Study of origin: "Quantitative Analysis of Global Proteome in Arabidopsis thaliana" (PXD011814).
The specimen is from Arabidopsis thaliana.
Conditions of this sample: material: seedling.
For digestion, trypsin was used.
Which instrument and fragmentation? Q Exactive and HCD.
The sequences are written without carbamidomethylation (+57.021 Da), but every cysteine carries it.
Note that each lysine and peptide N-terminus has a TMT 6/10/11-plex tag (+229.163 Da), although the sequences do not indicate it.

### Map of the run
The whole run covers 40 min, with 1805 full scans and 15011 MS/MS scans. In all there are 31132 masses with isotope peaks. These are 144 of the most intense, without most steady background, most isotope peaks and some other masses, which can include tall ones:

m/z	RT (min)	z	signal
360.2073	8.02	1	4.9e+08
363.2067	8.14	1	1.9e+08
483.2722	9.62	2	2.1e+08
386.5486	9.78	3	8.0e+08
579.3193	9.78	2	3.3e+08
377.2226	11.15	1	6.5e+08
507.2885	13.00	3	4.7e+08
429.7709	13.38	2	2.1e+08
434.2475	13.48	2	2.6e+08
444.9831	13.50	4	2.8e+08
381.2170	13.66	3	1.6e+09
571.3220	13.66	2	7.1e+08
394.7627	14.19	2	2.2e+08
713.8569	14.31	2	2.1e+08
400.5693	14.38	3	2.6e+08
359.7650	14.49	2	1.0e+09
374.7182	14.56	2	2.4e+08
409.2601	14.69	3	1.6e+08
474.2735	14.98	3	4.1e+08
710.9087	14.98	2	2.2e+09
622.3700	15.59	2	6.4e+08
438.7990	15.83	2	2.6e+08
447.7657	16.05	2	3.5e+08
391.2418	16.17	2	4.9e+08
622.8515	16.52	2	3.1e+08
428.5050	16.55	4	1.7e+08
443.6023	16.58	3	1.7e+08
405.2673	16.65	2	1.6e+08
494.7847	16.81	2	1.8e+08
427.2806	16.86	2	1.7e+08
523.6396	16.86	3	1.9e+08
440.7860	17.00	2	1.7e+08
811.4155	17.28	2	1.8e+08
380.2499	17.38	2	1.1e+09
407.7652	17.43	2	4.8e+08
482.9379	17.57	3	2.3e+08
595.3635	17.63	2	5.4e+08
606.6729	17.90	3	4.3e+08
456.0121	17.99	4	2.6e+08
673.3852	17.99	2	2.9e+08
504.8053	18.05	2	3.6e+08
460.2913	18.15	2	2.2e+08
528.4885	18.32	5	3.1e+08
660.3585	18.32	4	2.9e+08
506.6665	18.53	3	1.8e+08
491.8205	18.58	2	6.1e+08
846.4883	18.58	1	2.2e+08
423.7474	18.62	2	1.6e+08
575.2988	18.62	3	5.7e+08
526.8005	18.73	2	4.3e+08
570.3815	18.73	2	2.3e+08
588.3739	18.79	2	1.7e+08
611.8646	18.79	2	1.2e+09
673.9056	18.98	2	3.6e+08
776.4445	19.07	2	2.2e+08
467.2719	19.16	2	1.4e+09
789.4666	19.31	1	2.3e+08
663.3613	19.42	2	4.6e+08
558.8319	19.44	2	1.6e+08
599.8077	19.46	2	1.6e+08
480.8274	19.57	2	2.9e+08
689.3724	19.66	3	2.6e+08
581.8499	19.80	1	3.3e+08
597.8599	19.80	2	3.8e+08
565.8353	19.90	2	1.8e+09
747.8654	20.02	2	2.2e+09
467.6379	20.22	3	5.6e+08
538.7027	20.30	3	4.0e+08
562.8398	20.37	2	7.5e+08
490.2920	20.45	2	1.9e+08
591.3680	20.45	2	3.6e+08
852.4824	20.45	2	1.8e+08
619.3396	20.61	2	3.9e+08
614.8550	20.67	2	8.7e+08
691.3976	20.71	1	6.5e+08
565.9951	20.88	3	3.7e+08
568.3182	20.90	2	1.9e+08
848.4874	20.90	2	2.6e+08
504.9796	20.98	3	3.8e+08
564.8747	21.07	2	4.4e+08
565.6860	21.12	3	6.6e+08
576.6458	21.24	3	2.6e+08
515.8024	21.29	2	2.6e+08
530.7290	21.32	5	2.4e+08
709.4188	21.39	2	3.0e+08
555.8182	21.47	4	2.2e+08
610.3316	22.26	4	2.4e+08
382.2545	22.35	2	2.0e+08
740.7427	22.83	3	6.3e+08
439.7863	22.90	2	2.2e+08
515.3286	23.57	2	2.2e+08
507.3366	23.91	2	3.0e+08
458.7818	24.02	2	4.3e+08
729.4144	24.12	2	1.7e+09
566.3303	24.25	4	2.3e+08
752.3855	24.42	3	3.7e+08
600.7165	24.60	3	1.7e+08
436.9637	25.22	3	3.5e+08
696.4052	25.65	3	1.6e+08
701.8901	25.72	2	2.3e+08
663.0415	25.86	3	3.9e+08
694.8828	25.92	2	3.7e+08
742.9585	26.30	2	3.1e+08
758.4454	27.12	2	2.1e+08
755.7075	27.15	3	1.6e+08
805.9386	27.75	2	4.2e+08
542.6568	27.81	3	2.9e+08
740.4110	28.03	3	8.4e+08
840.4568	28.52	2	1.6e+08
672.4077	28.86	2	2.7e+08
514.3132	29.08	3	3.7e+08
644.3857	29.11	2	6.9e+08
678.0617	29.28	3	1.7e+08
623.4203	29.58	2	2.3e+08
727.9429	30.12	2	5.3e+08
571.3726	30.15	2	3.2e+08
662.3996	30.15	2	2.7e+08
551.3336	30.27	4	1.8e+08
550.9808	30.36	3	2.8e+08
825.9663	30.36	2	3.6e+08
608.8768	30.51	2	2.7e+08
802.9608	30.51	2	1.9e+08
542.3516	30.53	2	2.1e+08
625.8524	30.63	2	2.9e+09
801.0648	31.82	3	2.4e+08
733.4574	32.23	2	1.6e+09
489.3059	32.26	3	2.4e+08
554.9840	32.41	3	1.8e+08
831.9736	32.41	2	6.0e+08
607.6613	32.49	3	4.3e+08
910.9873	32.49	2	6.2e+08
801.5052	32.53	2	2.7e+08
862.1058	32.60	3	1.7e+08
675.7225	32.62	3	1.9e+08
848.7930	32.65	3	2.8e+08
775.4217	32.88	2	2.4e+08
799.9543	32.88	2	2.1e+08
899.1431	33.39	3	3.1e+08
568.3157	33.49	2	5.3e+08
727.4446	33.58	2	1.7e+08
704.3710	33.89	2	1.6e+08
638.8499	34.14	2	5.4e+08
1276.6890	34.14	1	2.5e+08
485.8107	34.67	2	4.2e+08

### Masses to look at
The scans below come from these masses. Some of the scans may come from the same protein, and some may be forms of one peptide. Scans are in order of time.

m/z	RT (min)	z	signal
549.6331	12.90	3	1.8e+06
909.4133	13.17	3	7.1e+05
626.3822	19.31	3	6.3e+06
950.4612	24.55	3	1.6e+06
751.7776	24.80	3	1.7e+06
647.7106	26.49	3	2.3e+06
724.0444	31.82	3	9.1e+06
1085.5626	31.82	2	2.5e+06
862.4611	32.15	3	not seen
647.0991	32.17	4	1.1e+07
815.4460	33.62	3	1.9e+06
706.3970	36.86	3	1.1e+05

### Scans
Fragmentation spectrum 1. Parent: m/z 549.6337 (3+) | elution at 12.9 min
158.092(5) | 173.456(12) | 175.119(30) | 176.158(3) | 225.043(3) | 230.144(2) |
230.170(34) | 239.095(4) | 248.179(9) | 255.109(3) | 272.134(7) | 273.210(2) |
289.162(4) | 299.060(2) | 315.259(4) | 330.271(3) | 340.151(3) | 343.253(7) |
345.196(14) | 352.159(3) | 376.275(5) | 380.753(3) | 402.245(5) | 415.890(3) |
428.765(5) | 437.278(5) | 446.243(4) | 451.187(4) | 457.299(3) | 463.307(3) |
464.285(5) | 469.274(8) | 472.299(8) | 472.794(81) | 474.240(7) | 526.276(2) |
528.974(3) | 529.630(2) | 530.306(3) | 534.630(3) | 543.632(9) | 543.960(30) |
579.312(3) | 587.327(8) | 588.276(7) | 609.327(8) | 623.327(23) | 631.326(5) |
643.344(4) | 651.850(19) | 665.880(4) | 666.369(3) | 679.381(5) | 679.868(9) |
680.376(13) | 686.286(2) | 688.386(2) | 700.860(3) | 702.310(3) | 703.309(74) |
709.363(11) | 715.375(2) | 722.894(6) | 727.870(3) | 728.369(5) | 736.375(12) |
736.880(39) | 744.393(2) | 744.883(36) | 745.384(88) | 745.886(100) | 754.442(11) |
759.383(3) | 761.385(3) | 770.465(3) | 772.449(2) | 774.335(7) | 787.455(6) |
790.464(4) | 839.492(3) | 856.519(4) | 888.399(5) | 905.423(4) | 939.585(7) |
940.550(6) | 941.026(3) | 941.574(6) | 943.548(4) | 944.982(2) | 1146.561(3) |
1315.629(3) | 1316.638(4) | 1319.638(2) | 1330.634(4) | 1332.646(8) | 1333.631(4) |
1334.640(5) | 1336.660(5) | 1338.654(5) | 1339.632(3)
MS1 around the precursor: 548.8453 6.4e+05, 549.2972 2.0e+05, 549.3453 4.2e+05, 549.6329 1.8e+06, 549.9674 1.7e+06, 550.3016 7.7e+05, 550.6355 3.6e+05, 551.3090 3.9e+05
Matched peaks:
mz,ion
158.09,y1-NH3
175.12,y1
230.17,cleaved tag
272.13,y2-NH3
289.16,y2
345.20,b1
402.25,y3
428.77,y5-NH3^2
437.28,y5^2
446.24,a2
464.29,y6-NH3^2
472.79,y6^2
474.24,b2
530.31,y7^2
543.63,parent-H2O^3
543.96,parent-NH3^3
587.33,y8^2
588.28,b3
623.33,b7^2
643.34,y9-NH3^2
651.85,y9^2
679.87,b8^2
680.38,b8^2 13C
686.29,b4-NH3
703.31,b4
728.37,b9-NH3^2
736.88,b9^2
774.34,b5
856.52,y5-NH3
888.40,b6
ID: DENDANKLNR
Confidence in the match: 99%

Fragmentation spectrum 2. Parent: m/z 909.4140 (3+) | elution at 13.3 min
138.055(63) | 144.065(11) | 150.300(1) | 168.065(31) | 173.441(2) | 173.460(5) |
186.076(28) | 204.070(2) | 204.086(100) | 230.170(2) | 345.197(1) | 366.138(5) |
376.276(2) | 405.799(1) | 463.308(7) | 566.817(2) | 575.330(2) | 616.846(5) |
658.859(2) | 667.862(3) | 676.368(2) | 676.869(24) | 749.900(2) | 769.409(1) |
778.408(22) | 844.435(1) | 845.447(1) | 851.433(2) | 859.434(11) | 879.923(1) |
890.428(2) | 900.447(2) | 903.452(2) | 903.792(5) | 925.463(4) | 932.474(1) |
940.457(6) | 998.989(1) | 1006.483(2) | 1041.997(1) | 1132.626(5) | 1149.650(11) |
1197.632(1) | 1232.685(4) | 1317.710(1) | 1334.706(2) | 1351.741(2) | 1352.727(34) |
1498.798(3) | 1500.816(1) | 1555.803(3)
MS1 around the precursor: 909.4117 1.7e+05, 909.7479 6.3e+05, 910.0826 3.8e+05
Matched peaks: -
ID: none found

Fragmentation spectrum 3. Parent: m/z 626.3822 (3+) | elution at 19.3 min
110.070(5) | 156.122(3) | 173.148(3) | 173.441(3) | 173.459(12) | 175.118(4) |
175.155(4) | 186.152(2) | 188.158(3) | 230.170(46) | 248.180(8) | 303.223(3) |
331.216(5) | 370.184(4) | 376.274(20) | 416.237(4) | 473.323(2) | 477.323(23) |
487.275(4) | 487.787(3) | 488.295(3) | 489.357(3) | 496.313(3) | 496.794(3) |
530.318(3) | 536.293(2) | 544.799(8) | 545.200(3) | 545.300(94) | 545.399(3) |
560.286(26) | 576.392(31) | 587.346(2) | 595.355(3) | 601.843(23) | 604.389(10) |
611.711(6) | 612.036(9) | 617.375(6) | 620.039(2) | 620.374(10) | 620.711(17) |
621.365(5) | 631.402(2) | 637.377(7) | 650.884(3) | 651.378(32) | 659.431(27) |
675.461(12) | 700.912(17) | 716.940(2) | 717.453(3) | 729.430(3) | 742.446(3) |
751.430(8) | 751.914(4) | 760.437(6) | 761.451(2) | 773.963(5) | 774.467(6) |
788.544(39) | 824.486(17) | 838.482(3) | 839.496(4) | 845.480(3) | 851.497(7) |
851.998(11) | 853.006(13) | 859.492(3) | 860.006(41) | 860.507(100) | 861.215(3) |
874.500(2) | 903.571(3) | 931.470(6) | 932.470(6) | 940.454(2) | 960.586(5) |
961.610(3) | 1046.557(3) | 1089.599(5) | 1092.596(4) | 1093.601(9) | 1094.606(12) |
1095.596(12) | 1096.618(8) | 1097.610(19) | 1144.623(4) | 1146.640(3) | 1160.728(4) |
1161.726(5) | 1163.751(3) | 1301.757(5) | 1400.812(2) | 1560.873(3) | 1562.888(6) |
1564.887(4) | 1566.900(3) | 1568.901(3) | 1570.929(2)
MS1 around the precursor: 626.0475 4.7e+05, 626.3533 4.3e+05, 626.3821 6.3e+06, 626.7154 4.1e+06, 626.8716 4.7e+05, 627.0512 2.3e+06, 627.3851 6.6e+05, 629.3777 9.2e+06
Matched peaks:
mz,ion
230.17,cleaved tag
303.22,a1
331.22,b1
376.27,y1
477.32,y2
487.79,b5^2
536.29,b6-H2O^2
545.30,b6^2
560.29,b3
576.39,y3
601.84,b7^2
620.37,parent-H2O^3
620.71,parent-NH3^3
651.38,b8^2
659.43,y8^2
675.46,y4
700.91,b9^2
716.94,y9^2
751.43,b10^2
773.96,y10^2
774.47,y10^2 13C
788.54,y5
903.57,y6
960.59,y7
1089.60,b6
1301.76,b8
1400.81,b9
ID: TNDKGDLVVTK
Confidence in the match: 99%

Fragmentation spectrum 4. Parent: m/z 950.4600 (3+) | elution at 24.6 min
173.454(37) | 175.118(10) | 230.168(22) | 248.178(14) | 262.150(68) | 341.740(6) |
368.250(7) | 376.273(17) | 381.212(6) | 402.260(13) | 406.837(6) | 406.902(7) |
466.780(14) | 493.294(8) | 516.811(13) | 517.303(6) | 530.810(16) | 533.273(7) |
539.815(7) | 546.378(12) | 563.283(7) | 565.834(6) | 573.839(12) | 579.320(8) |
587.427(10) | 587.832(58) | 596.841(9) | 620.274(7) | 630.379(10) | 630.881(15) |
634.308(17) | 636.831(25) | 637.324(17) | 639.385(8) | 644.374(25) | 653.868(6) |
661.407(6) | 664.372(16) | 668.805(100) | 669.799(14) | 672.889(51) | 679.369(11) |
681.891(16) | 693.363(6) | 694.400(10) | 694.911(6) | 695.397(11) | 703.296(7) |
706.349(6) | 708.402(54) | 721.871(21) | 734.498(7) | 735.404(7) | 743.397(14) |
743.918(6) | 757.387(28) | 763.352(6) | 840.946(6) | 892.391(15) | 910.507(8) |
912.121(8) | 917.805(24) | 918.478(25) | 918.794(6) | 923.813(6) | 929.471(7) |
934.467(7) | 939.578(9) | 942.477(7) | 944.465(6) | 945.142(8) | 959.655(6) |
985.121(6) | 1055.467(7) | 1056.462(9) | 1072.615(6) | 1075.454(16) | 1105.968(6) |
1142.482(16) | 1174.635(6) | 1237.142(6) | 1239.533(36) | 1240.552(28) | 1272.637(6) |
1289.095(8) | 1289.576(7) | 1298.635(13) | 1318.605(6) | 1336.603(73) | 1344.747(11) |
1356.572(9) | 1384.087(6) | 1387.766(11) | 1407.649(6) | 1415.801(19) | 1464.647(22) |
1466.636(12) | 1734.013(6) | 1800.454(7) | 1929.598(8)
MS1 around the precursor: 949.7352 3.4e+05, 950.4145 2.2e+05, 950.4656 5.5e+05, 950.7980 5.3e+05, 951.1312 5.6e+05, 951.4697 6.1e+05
Matched peaks:
mz,ion
175.12,y1
230.17,cleaved tag
262.15,y2
402.26,b3-H3PO4^2
466.78,b4-H3PO4^2
530.81,b5-H3PO4^2
563.28,y5
587.43,b1
587.83,b6-H3PO4^2
620.27,y11^2
634.31,y6
636.83,b6^2
644.37,b7-H3PO4^2
668.81,y12^2
672.89,b8-H3PO4^2
693.36,b7^2
703.30,internal-PPSYEE
708.40,b9-H3PO4^2
721.87,b8^2
734.50,b2
757.39,b9^2
763.35,y7
892.39,y8
917.81,parent-H3PO4^3
944.47,parent-H2O^3
1055.47,y9
1056.46,y9 13C
1142.48,y10
1239.53,y11
1272.64,b6
1318.61,y12-H2O
1336.60,y12
1344.75,b8-H3PO4
1407.65,y13
1415.80,b9-H3PO4
1464.65,y14
ID: KFS(ph)EQNIGAPPSYEEAVSDSR
Confidence in the match: 99%

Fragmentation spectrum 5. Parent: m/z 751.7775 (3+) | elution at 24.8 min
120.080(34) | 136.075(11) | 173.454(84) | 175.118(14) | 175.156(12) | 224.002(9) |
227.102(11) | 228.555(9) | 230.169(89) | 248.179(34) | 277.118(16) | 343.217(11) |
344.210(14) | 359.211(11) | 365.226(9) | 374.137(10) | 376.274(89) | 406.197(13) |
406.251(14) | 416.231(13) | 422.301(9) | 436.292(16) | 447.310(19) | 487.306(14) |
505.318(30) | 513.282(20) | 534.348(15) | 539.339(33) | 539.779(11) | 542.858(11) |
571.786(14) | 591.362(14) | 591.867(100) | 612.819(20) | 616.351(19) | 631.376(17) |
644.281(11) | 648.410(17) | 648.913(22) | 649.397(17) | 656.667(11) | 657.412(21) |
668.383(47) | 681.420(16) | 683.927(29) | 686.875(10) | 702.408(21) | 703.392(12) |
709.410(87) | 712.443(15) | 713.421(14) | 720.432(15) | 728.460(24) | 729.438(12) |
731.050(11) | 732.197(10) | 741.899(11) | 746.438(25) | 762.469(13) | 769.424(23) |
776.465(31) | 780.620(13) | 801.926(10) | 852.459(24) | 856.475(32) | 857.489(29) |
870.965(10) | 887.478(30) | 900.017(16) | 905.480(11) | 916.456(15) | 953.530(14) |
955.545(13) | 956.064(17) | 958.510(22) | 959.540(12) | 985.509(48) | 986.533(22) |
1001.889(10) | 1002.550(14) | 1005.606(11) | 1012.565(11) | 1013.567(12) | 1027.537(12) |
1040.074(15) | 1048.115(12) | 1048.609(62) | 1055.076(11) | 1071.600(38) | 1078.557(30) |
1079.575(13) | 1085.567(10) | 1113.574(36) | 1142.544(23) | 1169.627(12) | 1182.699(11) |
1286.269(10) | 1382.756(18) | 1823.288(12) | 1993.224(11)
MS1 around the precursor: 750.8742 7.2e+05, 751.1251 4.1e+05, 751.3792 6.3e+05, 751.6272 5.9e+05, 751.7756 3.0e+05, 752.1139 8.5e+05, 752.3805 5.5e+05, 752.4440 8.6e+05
Matched peaks:
mz,ion
136.08,Imm-Y
230.17,cleaved tag
344.21,b1
376.27,y1
436.29,b4^2
534.35,b6^2
539.34,y2
591.87,b7^2
648.41,b8^2
648.91,b8^2 13C
683.93,b9^2
702.41,y3
712.44,b10^2
776.47,b11^2
887.48,y5
955.55,y13^2
958.51,y6
1071.60,y7
1169.63,y8-NH3
1382.76,y10
ID: NLGKPVDLAGQYYK
Confidence in the match: 99%
Further peaks fit a co-eluting peptide: EGPPVFEQPEM(ox)TYEK, 3+, precursor 752.38. Ions: b2 416.23, y2 505.32, y3 668.38, b5 709.41, y4 769.42, b6 856.48, b8 1113.57

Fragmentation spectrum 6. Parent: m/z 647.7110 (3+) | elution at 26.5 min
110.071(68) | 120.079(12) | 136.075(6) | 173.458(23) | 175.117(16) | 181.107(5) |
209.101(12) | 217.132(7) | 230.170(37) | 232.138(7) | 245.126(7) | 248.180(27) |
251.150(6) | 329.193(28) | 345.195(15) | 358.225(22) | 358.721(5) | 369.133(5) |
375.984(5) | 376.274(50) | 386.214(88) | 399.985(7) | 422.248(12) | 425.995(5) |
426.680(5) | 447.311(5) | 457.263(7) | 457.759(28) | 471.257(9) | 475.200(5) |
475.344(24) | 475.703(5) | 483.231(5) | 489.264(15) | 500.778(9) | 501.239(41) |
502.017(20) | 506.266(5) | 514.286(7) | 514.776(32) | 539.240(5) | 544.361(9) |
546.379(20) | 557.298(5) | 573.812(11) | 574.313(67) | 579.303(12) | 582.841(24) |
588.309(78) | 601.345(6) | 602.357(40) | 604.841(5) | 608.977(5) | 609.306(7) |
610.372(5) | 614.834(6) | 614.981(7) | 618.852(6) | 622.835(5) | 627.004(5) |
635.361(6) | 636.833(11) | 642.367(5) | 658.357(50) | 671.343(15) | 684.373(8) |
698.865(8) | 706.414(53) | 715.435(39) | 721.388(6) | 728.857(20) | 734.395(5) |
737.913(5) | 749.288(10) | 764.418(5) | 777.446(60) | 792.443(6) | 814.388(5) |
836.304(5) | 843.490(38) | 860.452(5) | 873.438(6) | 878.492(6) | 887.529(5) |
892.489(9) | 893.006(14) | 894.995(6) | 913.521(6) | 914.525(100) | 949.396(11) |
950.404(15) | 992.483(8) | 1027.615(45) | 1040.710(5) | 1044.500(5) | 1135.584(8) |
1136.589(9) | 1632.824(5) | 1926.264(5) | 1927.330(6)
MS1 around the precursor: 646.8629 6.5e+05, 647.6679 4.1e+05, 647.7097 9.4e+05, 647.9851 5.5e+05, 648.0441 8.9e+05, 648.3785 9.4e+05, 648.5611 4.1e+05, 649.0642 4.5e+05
Matched peaks:
mz,ion
110.07,Imm-H
230.17,cleaved tag
345.20,y4-NH3^2
358.23,b1
369.13,internal-HAC
376.27,y1
457.76,y6^2
471.26,b2-H2O
475.34,y2
489.26,b2
546.38,y3
582.84,b8^2
602.36,b3
706.41,y4
715.44,b4
777.45,y5
792.44,y12^2
843.49,b5
914.53,b6
1027.62,b7
ID: QMLIQAIHACAVK
Confidence in the match: 99%

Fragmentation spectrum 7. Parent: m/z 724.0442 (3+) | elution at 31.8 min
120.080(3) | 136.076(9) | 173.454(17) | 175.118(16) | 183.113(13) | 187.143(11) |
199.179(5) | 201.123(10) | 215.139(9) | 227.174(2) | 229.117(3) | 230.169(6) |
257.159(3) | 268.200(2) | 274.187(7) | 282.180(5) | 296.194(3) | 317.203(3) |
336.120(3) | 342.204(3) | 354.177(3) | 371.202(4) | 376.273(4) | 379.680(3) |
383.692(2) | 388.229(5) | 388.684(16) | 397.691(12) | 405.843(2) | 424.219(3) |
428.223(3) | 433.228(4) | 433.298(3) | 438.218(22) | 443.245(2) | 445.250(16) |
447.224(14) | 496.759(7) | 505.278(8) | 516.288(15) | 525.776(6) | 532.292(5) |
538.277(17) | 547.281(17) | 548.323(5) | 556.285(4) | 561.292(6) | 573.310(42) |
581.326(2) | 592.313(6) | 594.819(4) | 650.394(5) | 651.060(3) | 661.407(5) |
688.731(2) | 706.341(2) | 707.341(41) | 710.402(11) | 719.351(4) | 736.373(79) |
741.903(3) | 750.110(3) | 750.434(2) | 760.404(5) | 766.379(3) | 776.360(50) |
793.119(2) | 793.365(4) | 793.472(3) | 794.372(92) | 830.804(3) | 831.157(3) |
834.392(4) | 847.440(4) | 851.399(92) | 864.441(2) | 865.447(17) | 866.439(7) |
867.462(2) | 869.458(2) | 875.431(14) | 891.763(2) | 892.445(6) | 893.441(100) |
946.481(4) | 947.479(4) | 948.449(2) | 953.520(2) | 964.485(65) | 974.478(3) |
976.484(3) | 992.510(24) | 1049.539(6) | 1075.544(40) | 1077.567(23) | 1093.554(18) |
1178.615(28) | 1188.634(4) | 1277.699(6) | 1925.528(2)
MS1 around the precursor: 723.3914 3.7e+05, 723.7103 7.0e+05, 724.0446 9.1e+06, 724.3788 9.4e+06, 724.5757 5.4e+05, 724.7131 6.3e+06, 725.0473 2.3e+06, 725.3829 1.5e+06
Matched peaks:
mz,ion
136.08,Imm-Y
175.12,y1
183.11,internal-VT-H2O
187.14,internal-TL-CO
199.18,internal-LL-CO
201.12,internal-VT
215.14,internal-TL
227.17,internal-LL
229.12,internal-LD
230.17,cleaved tag
257.16,y2-NH3
274.19,y2
317.20,b1
336.12,internal-DYG
342.20,internal-LLD
371.20,y3-NH3
388.23,y3
428.22,y4-NH3
445.25,y4
505.28,b3
516.29,y5
556.29,y6-NH3
573.31,y6
592.31,b4
707.34,b5
719.35,y7-NH3
736.37,y7
766.38,a6
776.36,b6-H2O
794.37,b6
851.40,y8
865.45,a7
875.43,b7-H2O
893.44,b7
946.48,y9-H2O
947.48,y9-H2O 13C
964.49,y9
992.51,b8
1075.54,b9-H2O
1077.57,y10
1093.55,b9
1178.62,y11
1188.63,b10-H2O
ID: SSTSDSVVTLLDYGAGNVR
Confidence in the match: 99%

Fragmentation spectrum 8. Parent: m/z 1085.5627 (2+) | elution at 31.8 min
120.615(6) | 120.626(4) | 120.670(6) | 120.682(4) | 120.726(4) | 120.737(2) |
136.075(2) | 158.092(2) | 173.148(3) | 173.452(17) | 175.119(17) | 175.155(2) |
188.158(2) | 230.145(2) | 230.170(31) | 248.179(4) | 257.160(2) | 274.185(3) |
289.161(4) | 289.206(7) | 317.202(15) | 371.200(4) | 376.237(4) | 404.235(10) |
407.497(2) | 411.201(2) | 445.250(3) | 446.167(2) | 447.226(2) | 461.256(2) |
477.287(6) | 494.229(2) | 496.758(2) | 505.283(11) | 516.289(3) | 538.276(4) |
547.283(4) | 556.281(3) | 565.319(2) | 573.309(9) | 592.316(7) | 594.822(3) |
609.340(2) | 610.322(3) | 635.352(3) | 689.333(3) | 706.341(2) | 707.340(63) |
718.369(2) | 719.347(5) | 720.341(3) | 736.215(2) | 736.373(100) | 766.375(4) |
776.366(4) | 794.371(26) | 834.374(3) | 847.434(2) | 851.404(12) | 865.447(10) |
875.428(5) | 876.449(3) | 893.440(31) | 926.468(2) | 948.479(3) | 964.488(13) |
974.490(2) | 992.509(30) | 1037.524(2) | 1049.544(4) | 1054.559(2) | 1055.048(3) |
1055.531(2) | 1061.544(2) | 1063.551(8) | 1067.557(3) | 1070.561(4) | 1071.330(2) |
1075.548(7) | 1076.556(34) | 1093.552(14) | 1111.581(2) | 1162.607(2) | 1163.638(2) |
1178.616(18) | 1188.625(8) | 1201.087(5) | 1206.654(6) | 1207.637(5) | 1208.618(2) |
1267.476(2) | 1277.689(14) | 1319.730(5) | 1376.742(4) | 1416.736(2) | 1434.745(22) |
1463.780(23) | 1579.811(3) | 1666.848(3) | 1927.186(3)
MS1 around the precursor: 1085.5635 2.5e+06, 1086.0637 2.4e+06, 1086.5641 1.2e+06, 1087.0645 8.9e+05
The same neutral mass as scan 7, in a different charge state and at about the same time. Shared peaks include that scan's y2, y4, y5, y6, y7, y8, y9 and y11.
Matched peaks:
mz,ion
136.08,Imm-Y
158.09,y1-NH3
175.12,y1
230.17,cleaved tag
257.16,y2-NH3
274.19,y2
289.21,a1
317.20,b1
371.20,y3-NH3
376.24,a2
404.24,b2
445.25,y4
477.29,a3
505.28,b3
516.29,y5
556.28,y6-NH3
573.31,y6
592.32,b4
689.33,b5-H2O
707.34,b5
719.35,y7-NH3
736.37,y7
766.38,a6
776.37,b6-H2O
794.37,b6
834.37,y8-NH3
851.40,y8
865.45,a7
875.43,b7-H2O
893.44,b7
964.49,y9
974.49,b8-H2O
992.51,b8
1075.55,b9-H2O
1076.56,parent-H2O^2
1093.55,b9
1178.62,y11
1188.63,b10-H2O
1206.65,b10
1277.69,y12
1319.73,b11
1376.74,y13
1416.74,b12-H2O
1434.75,b12
1463.78,y14
1579.81,b13-H2O
ID: SSTSDSVVTLLDYGAGNVR
Confidence in the match: 99%

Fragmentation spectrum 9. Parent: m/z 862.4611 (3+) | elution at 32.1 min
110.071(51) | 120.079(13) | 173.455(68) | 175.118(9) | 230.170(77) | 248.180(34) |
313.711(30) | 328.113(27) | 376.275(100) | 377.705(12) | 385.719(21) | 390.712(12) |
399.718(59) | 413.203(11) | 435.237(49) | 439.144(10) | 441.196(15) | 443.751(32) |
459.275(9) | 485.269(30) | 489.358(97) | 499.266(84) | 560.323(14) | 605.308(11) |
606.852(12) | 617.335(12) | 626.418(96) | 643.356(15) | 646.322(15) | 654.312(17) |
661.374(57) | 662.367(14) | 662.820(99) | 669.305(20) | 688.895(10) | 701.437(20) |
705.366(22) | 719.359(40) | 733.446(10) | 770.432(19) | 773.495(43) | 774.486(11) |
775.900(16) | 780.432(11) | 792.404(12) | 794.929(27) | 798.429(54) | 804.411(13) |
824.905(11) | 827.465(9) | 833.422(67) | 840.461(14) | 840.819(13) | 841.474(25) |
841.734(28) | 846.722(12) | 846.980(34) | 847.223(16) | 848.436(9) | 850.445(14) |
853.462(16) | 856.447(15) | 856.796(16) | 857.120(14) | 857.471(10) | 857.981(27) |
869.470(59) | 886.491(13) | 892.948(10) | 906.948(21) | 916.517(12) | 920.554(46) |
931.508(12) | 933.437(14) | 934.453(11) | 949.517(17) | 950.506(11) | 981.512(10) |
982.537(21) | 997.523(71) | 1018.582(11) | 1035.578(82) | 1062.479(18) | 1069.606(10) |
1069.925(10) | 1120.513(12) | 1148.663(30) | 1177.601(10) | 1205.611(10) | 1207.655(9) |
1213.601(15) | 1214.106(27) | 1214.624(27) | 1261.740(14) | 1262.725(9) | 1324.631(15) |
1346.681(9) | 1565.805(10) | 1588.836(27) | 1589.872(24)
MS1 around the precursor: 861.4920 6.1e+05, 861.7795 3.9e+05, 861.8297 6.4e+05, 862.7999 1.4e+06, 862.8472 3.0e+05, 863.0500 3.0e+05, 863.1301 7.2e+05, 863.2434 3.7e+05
Matched peaks:
mz,ion
110.07,Imm-H
120.08,Imm-F
230.17,cleaved tag
313.71,y3^2
328.11,internal-PDD
376.28,y1
390.71,b5-H2O^2
399.72,b5^2
435.24,b6^2
441.20,internal-PDDL
459.28,b2
489.36,y2
499.27,b7^2
560.32,b3
605.31,b9^2
626.42,y3
643.36,b4-H2O
654.31,b10-NH3^2
661.37,b4
662.82,b10^2
669.31,internal-PDDLID
688.90,y9^2
719.36,b11^2
770.43,a5
775.90,b12^2
794.93,y11^2
798.43,b5
824.91,b13-NH3^2
833.42,b13^2
841.47,a6
850.45,y12-NH3^2
856.80,parent-NH3^3
869.47,b6
906.95,b14^2
920.55,y5
997.52,b7
1035.58,y6
1148.66,y7
1261.74,y8
1324.63,b10
ID: TQTTHAQPDDLIDFFHLK
Confidence in the match: 99%

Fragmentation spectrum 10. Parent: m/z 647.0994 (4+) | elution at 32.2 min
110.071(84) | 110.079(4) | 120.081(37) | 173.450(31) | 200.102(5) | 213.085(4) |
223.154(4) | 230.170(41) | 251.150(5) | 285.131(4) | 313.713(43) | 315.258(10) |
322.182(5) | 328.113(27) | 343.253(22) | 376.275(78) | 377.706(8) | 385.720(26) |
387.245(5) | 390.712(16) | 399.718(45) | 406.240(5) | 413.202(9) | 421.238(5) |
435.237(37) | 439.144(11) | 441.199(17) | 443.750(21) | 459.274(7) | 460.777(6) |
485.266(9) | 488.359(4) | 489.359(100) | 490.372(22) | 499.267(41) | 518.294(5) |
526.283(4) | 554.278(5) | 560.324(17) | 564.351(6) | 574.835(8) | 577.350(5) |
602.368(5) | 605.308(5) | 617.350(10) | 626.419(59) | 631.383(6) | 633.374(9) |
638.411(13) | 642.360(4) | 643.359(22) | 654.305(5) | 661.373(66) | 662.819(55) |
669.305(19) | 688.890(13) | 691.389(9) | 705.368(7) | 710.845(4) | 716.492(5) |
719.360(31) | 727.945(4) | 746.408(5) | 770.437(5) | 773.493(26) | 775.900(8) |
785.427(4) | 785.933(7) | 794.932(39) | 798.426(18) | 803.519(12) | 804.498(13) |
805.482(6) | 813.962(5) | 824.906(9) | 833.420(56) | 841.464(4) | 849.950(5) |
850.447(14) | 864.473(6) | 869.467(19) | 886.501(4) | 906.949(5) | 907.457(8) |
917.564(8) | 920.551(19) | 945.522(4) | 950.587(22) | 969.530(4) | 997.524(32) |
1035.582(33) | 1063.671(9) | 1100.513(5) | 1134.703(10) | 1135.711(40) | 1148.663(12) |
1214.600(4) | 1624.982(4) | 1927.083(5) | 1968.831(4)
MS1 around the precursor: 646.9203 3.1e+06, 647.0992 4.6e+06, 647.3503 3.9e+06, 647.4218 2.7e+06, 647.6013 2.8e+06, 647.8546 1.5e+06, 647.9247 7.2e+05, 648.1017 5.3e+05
The same neutral mass as scan 9, at another charge and at about the same time. Shared peaks include that scan's y2, y3, y3^2, y5, y6, y7, y9^2 and y11^2.
Matched peaks:
mz,ion
110.07,Imm-H
120.08,Imm-F
200.10,internal-AQ
213.09,internal-PD
223.15,internal-HL-CO
230.17,cleaved tag
251.15,internal-HL
285.13,internal-FH
313.71,y3^2
328.11,internal-PDD
376.28,y1
387.25,y4^2
390.71,b5-H2O^2
399.72,b5^2
435.24,b6^2
441.20,internal-PDDL
459.27,b2
460.78,y5^2
489.36,y2
499.27,b7^2
518.29,y6^2
554.28,internal-PDDLI
560.32,b3
574.84,y7^2
605.31,b9^2
626.42,y3
631.38,y8^2
633.37,a4
643.36,b4-H2O
654.31,b10-NH3^2
661.37,b4
662.82,b10^2
669.31,internal-PDDLID
688.89,y9^2
710.85,b11-NH3^2
719.36,b11^2
746.41,y10^2
770.44,a5
773.49,y4
775.90,b12^2
785.93,y11-H2O^2
794.93,y11^2
798.43,b5
824.91,b13-NH3^2
833.42,b13^2
849.95,y12-H2O^2
850.45,y12-NH3^2
869.47,b6
906.95,b14^2
907.46,b14^2 13C
920.55,y5
969.53,a7
997.52,b7
1035.58,y6
1148.66,y7
ID: TQTTHAQPDDLIDFFHLK
Confidence in the match: 99%

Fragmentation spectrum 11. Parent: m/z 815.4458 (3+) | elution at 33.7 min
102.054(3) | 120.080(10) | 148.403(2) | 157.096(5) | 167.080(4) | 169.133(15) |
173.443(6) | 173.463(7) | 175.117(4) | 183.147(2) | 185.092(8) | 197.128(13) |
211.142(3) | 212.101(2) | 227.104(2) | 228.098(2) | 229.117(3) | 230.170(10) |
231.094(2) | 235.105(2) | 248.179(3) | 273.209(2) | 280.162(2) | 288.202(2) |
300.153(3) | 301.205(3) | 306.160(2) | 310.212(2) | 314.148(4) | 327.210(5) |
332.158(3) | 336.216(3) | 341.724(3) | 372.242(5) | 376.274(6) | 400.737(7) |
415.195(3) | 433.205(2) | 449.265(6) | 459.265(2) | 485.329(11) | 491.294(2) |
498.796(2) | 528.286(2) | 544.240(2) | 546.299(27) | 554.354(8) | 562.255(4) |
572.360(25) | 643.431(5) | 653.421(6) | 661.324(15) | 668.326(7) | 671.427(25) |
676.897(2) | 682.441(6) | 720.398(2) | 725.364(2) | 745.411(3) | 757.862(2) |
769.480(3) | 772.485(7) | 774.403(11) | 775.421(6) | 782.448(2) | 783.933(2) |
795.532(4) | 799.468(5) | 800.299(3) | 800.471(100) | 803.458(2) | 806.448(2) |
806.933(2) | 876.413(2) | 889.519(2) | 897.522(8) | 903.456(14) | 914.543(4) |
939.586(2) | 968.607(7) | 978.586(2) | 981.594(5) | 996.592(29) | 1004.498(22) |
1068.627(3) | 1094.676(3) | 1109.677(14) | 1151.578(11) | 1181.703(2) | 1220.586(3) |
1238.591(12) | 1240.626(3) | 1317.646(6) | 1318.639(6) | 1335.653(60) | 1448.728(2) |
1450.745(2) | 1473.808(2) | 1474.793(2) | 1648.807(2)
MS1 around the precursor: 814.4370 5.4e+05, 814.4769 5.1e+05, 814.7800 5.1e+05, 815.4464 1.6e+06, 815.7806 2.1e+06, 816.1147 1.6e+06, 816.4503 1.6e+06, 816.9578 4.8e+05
Matched peaks:
mz,ion
102.05,Imm-E
120.08,Imm-F
157.10,internal-PS-CO
167.08,internal-PS-H2O
169.13,internal-PV-CO
175.12,y1
183.15,internal-LP-CO
185.09,internal-PS
197.13,internal-PV
211.14,internal-LP
227.10,internal-EP
229.12,internal-VE
230.17,cleaved tag
235.11,internal-SF
273.21,a1
288.20,y2
301.21,b1
310.21,internal-PVL
314.15,internal-PSF-H2O
332.16,internal-PSF
372.24,b2
433.21,internal-PSFT
459.27,y4
485.33,b3
528.29,y5-H2O
546.30,y5
554.35,b4-H2O
572.36,b4
643.43,a5
653.42,b5-H2O
661.32,y6
668.33,y12^2
671.43,b5
774.40,y7
782.45,b6-H2O
800.47,b6
897.52,b7
903.46,y8
978.59,b8-H2O
996.59,b8
1004.50,y9
1109.68,b9
1151.58,y10
1220.59,y11-H2O
1238.59,y11
1317.65,y12-H2O
1318.64,y12-NH3
1335.65,y12
1448.73,y13
ID: AALSVEPVLPSFTEIDSGNLR
Confidence in the match: 99%

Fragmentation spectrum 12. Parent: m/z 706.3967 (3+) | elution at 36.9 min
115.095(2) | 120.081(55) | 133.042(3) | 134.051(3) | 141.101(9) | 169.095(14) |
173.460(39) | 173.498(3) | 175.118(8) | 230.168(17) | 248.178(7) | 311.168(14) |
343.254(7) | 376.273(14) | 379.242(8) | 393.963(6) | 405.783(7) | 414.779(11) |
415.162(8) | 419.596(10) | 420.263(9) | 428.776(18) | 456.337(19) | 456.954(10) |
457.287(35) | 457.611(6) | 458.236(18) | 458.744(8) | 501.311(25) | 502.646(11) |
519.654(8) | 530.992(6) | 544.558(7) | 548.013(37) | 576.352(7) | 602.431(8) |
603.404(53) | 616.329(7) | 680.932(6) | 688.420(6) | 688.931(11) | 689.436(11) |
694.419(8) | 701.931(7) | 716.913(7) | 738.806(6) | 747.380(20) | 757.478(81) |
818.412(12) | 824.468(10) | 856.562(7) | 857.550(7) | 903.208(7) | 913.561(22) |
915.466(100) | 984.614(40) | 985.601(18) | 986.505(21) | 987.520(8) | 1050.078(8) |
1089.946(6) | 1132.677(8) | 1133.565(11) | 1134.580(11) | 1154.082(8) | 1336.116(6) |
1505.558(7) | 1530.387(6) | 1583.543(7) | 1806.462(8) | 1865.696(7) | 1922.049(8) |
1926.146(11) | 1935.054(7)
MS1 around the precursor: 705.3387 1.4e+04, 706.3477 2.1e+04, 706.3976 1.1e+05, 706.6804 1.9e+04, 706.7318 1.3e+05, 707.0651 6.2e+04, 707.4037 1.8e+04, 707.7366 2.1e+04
Matched peaks:
mz,ion
120.08,Imm-F
141.10,internal-AP-CO
169.10,internal-AP
175.12,y1
230.17,cleaved tag
311.17,internal-PGVG
343.25,b1
415.16,internal-PAMD
456.34,b2
458.24,y8^2
501.31,y4
603.40,b3
616.33,y5
747.38,y6
757.48,b5
818.41,y7
913.56,b7
915.47,y8
984.61,b8
986.51,y9
1133.57,y10
ID: LIFPGVGAFAPAMDVLNR
Confidence in the match: 99%

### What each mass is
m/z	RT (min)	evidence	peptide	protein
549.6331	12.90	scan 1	DENDANKLNR	At4g31480 (or a close relative)
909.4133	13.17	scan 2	no label	-
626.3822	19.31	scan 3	TNDKGDLVVTK	HISN4
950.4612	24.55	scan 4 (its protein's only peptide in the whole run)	KFS(ph)EQNIGAPPSYEEAVSDSR	EPSIN2 (rests on one peptide)
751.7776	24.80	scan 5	NLGKPVDLAGQYYK	HISN4
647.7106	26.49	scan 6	QMLIQAIHACAVK	At4g31480 (or a close relative)
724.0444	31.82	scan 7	SSTSDSVVTLLDYGAGNVR	HISN4
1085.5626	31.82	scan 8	SSTSDSVVTLLDYGAGNVR	HISN4
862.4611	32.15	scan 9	TQTTHAQPDDLIDFFHLK	At4g31480 (or a close relative)
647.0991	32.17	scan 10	TQTTHAQPDDLIDFFHLK	At4g31480 (or a close relative)
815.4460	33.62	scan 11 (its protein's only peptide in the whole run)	AALSVEPVLPSFTEIDSGNLR	WHY2 (rests on one peptide)
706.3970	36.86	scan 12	LIFPGVGAFAPAMDVLNR	HISN4

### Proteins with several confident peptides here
- Scans 1, 6, 9 and 10: 3 peptides of Coatomer subunit beta-1 (At4g31480, Q9SV21). These scans cover residues 376-388, 662-679 and 707-716 of its 948 residues. Each could also come from a close relative.
- Scans 3, 5, 7, 8 and 12: 4 peptides of Imidazole glycerol phosphate synthase hisHF, chloroplastic (HISN4, Q9SZ30). These scans cover residues 57-75, 103-120, 292-302 and 319-332 of its 592 residues.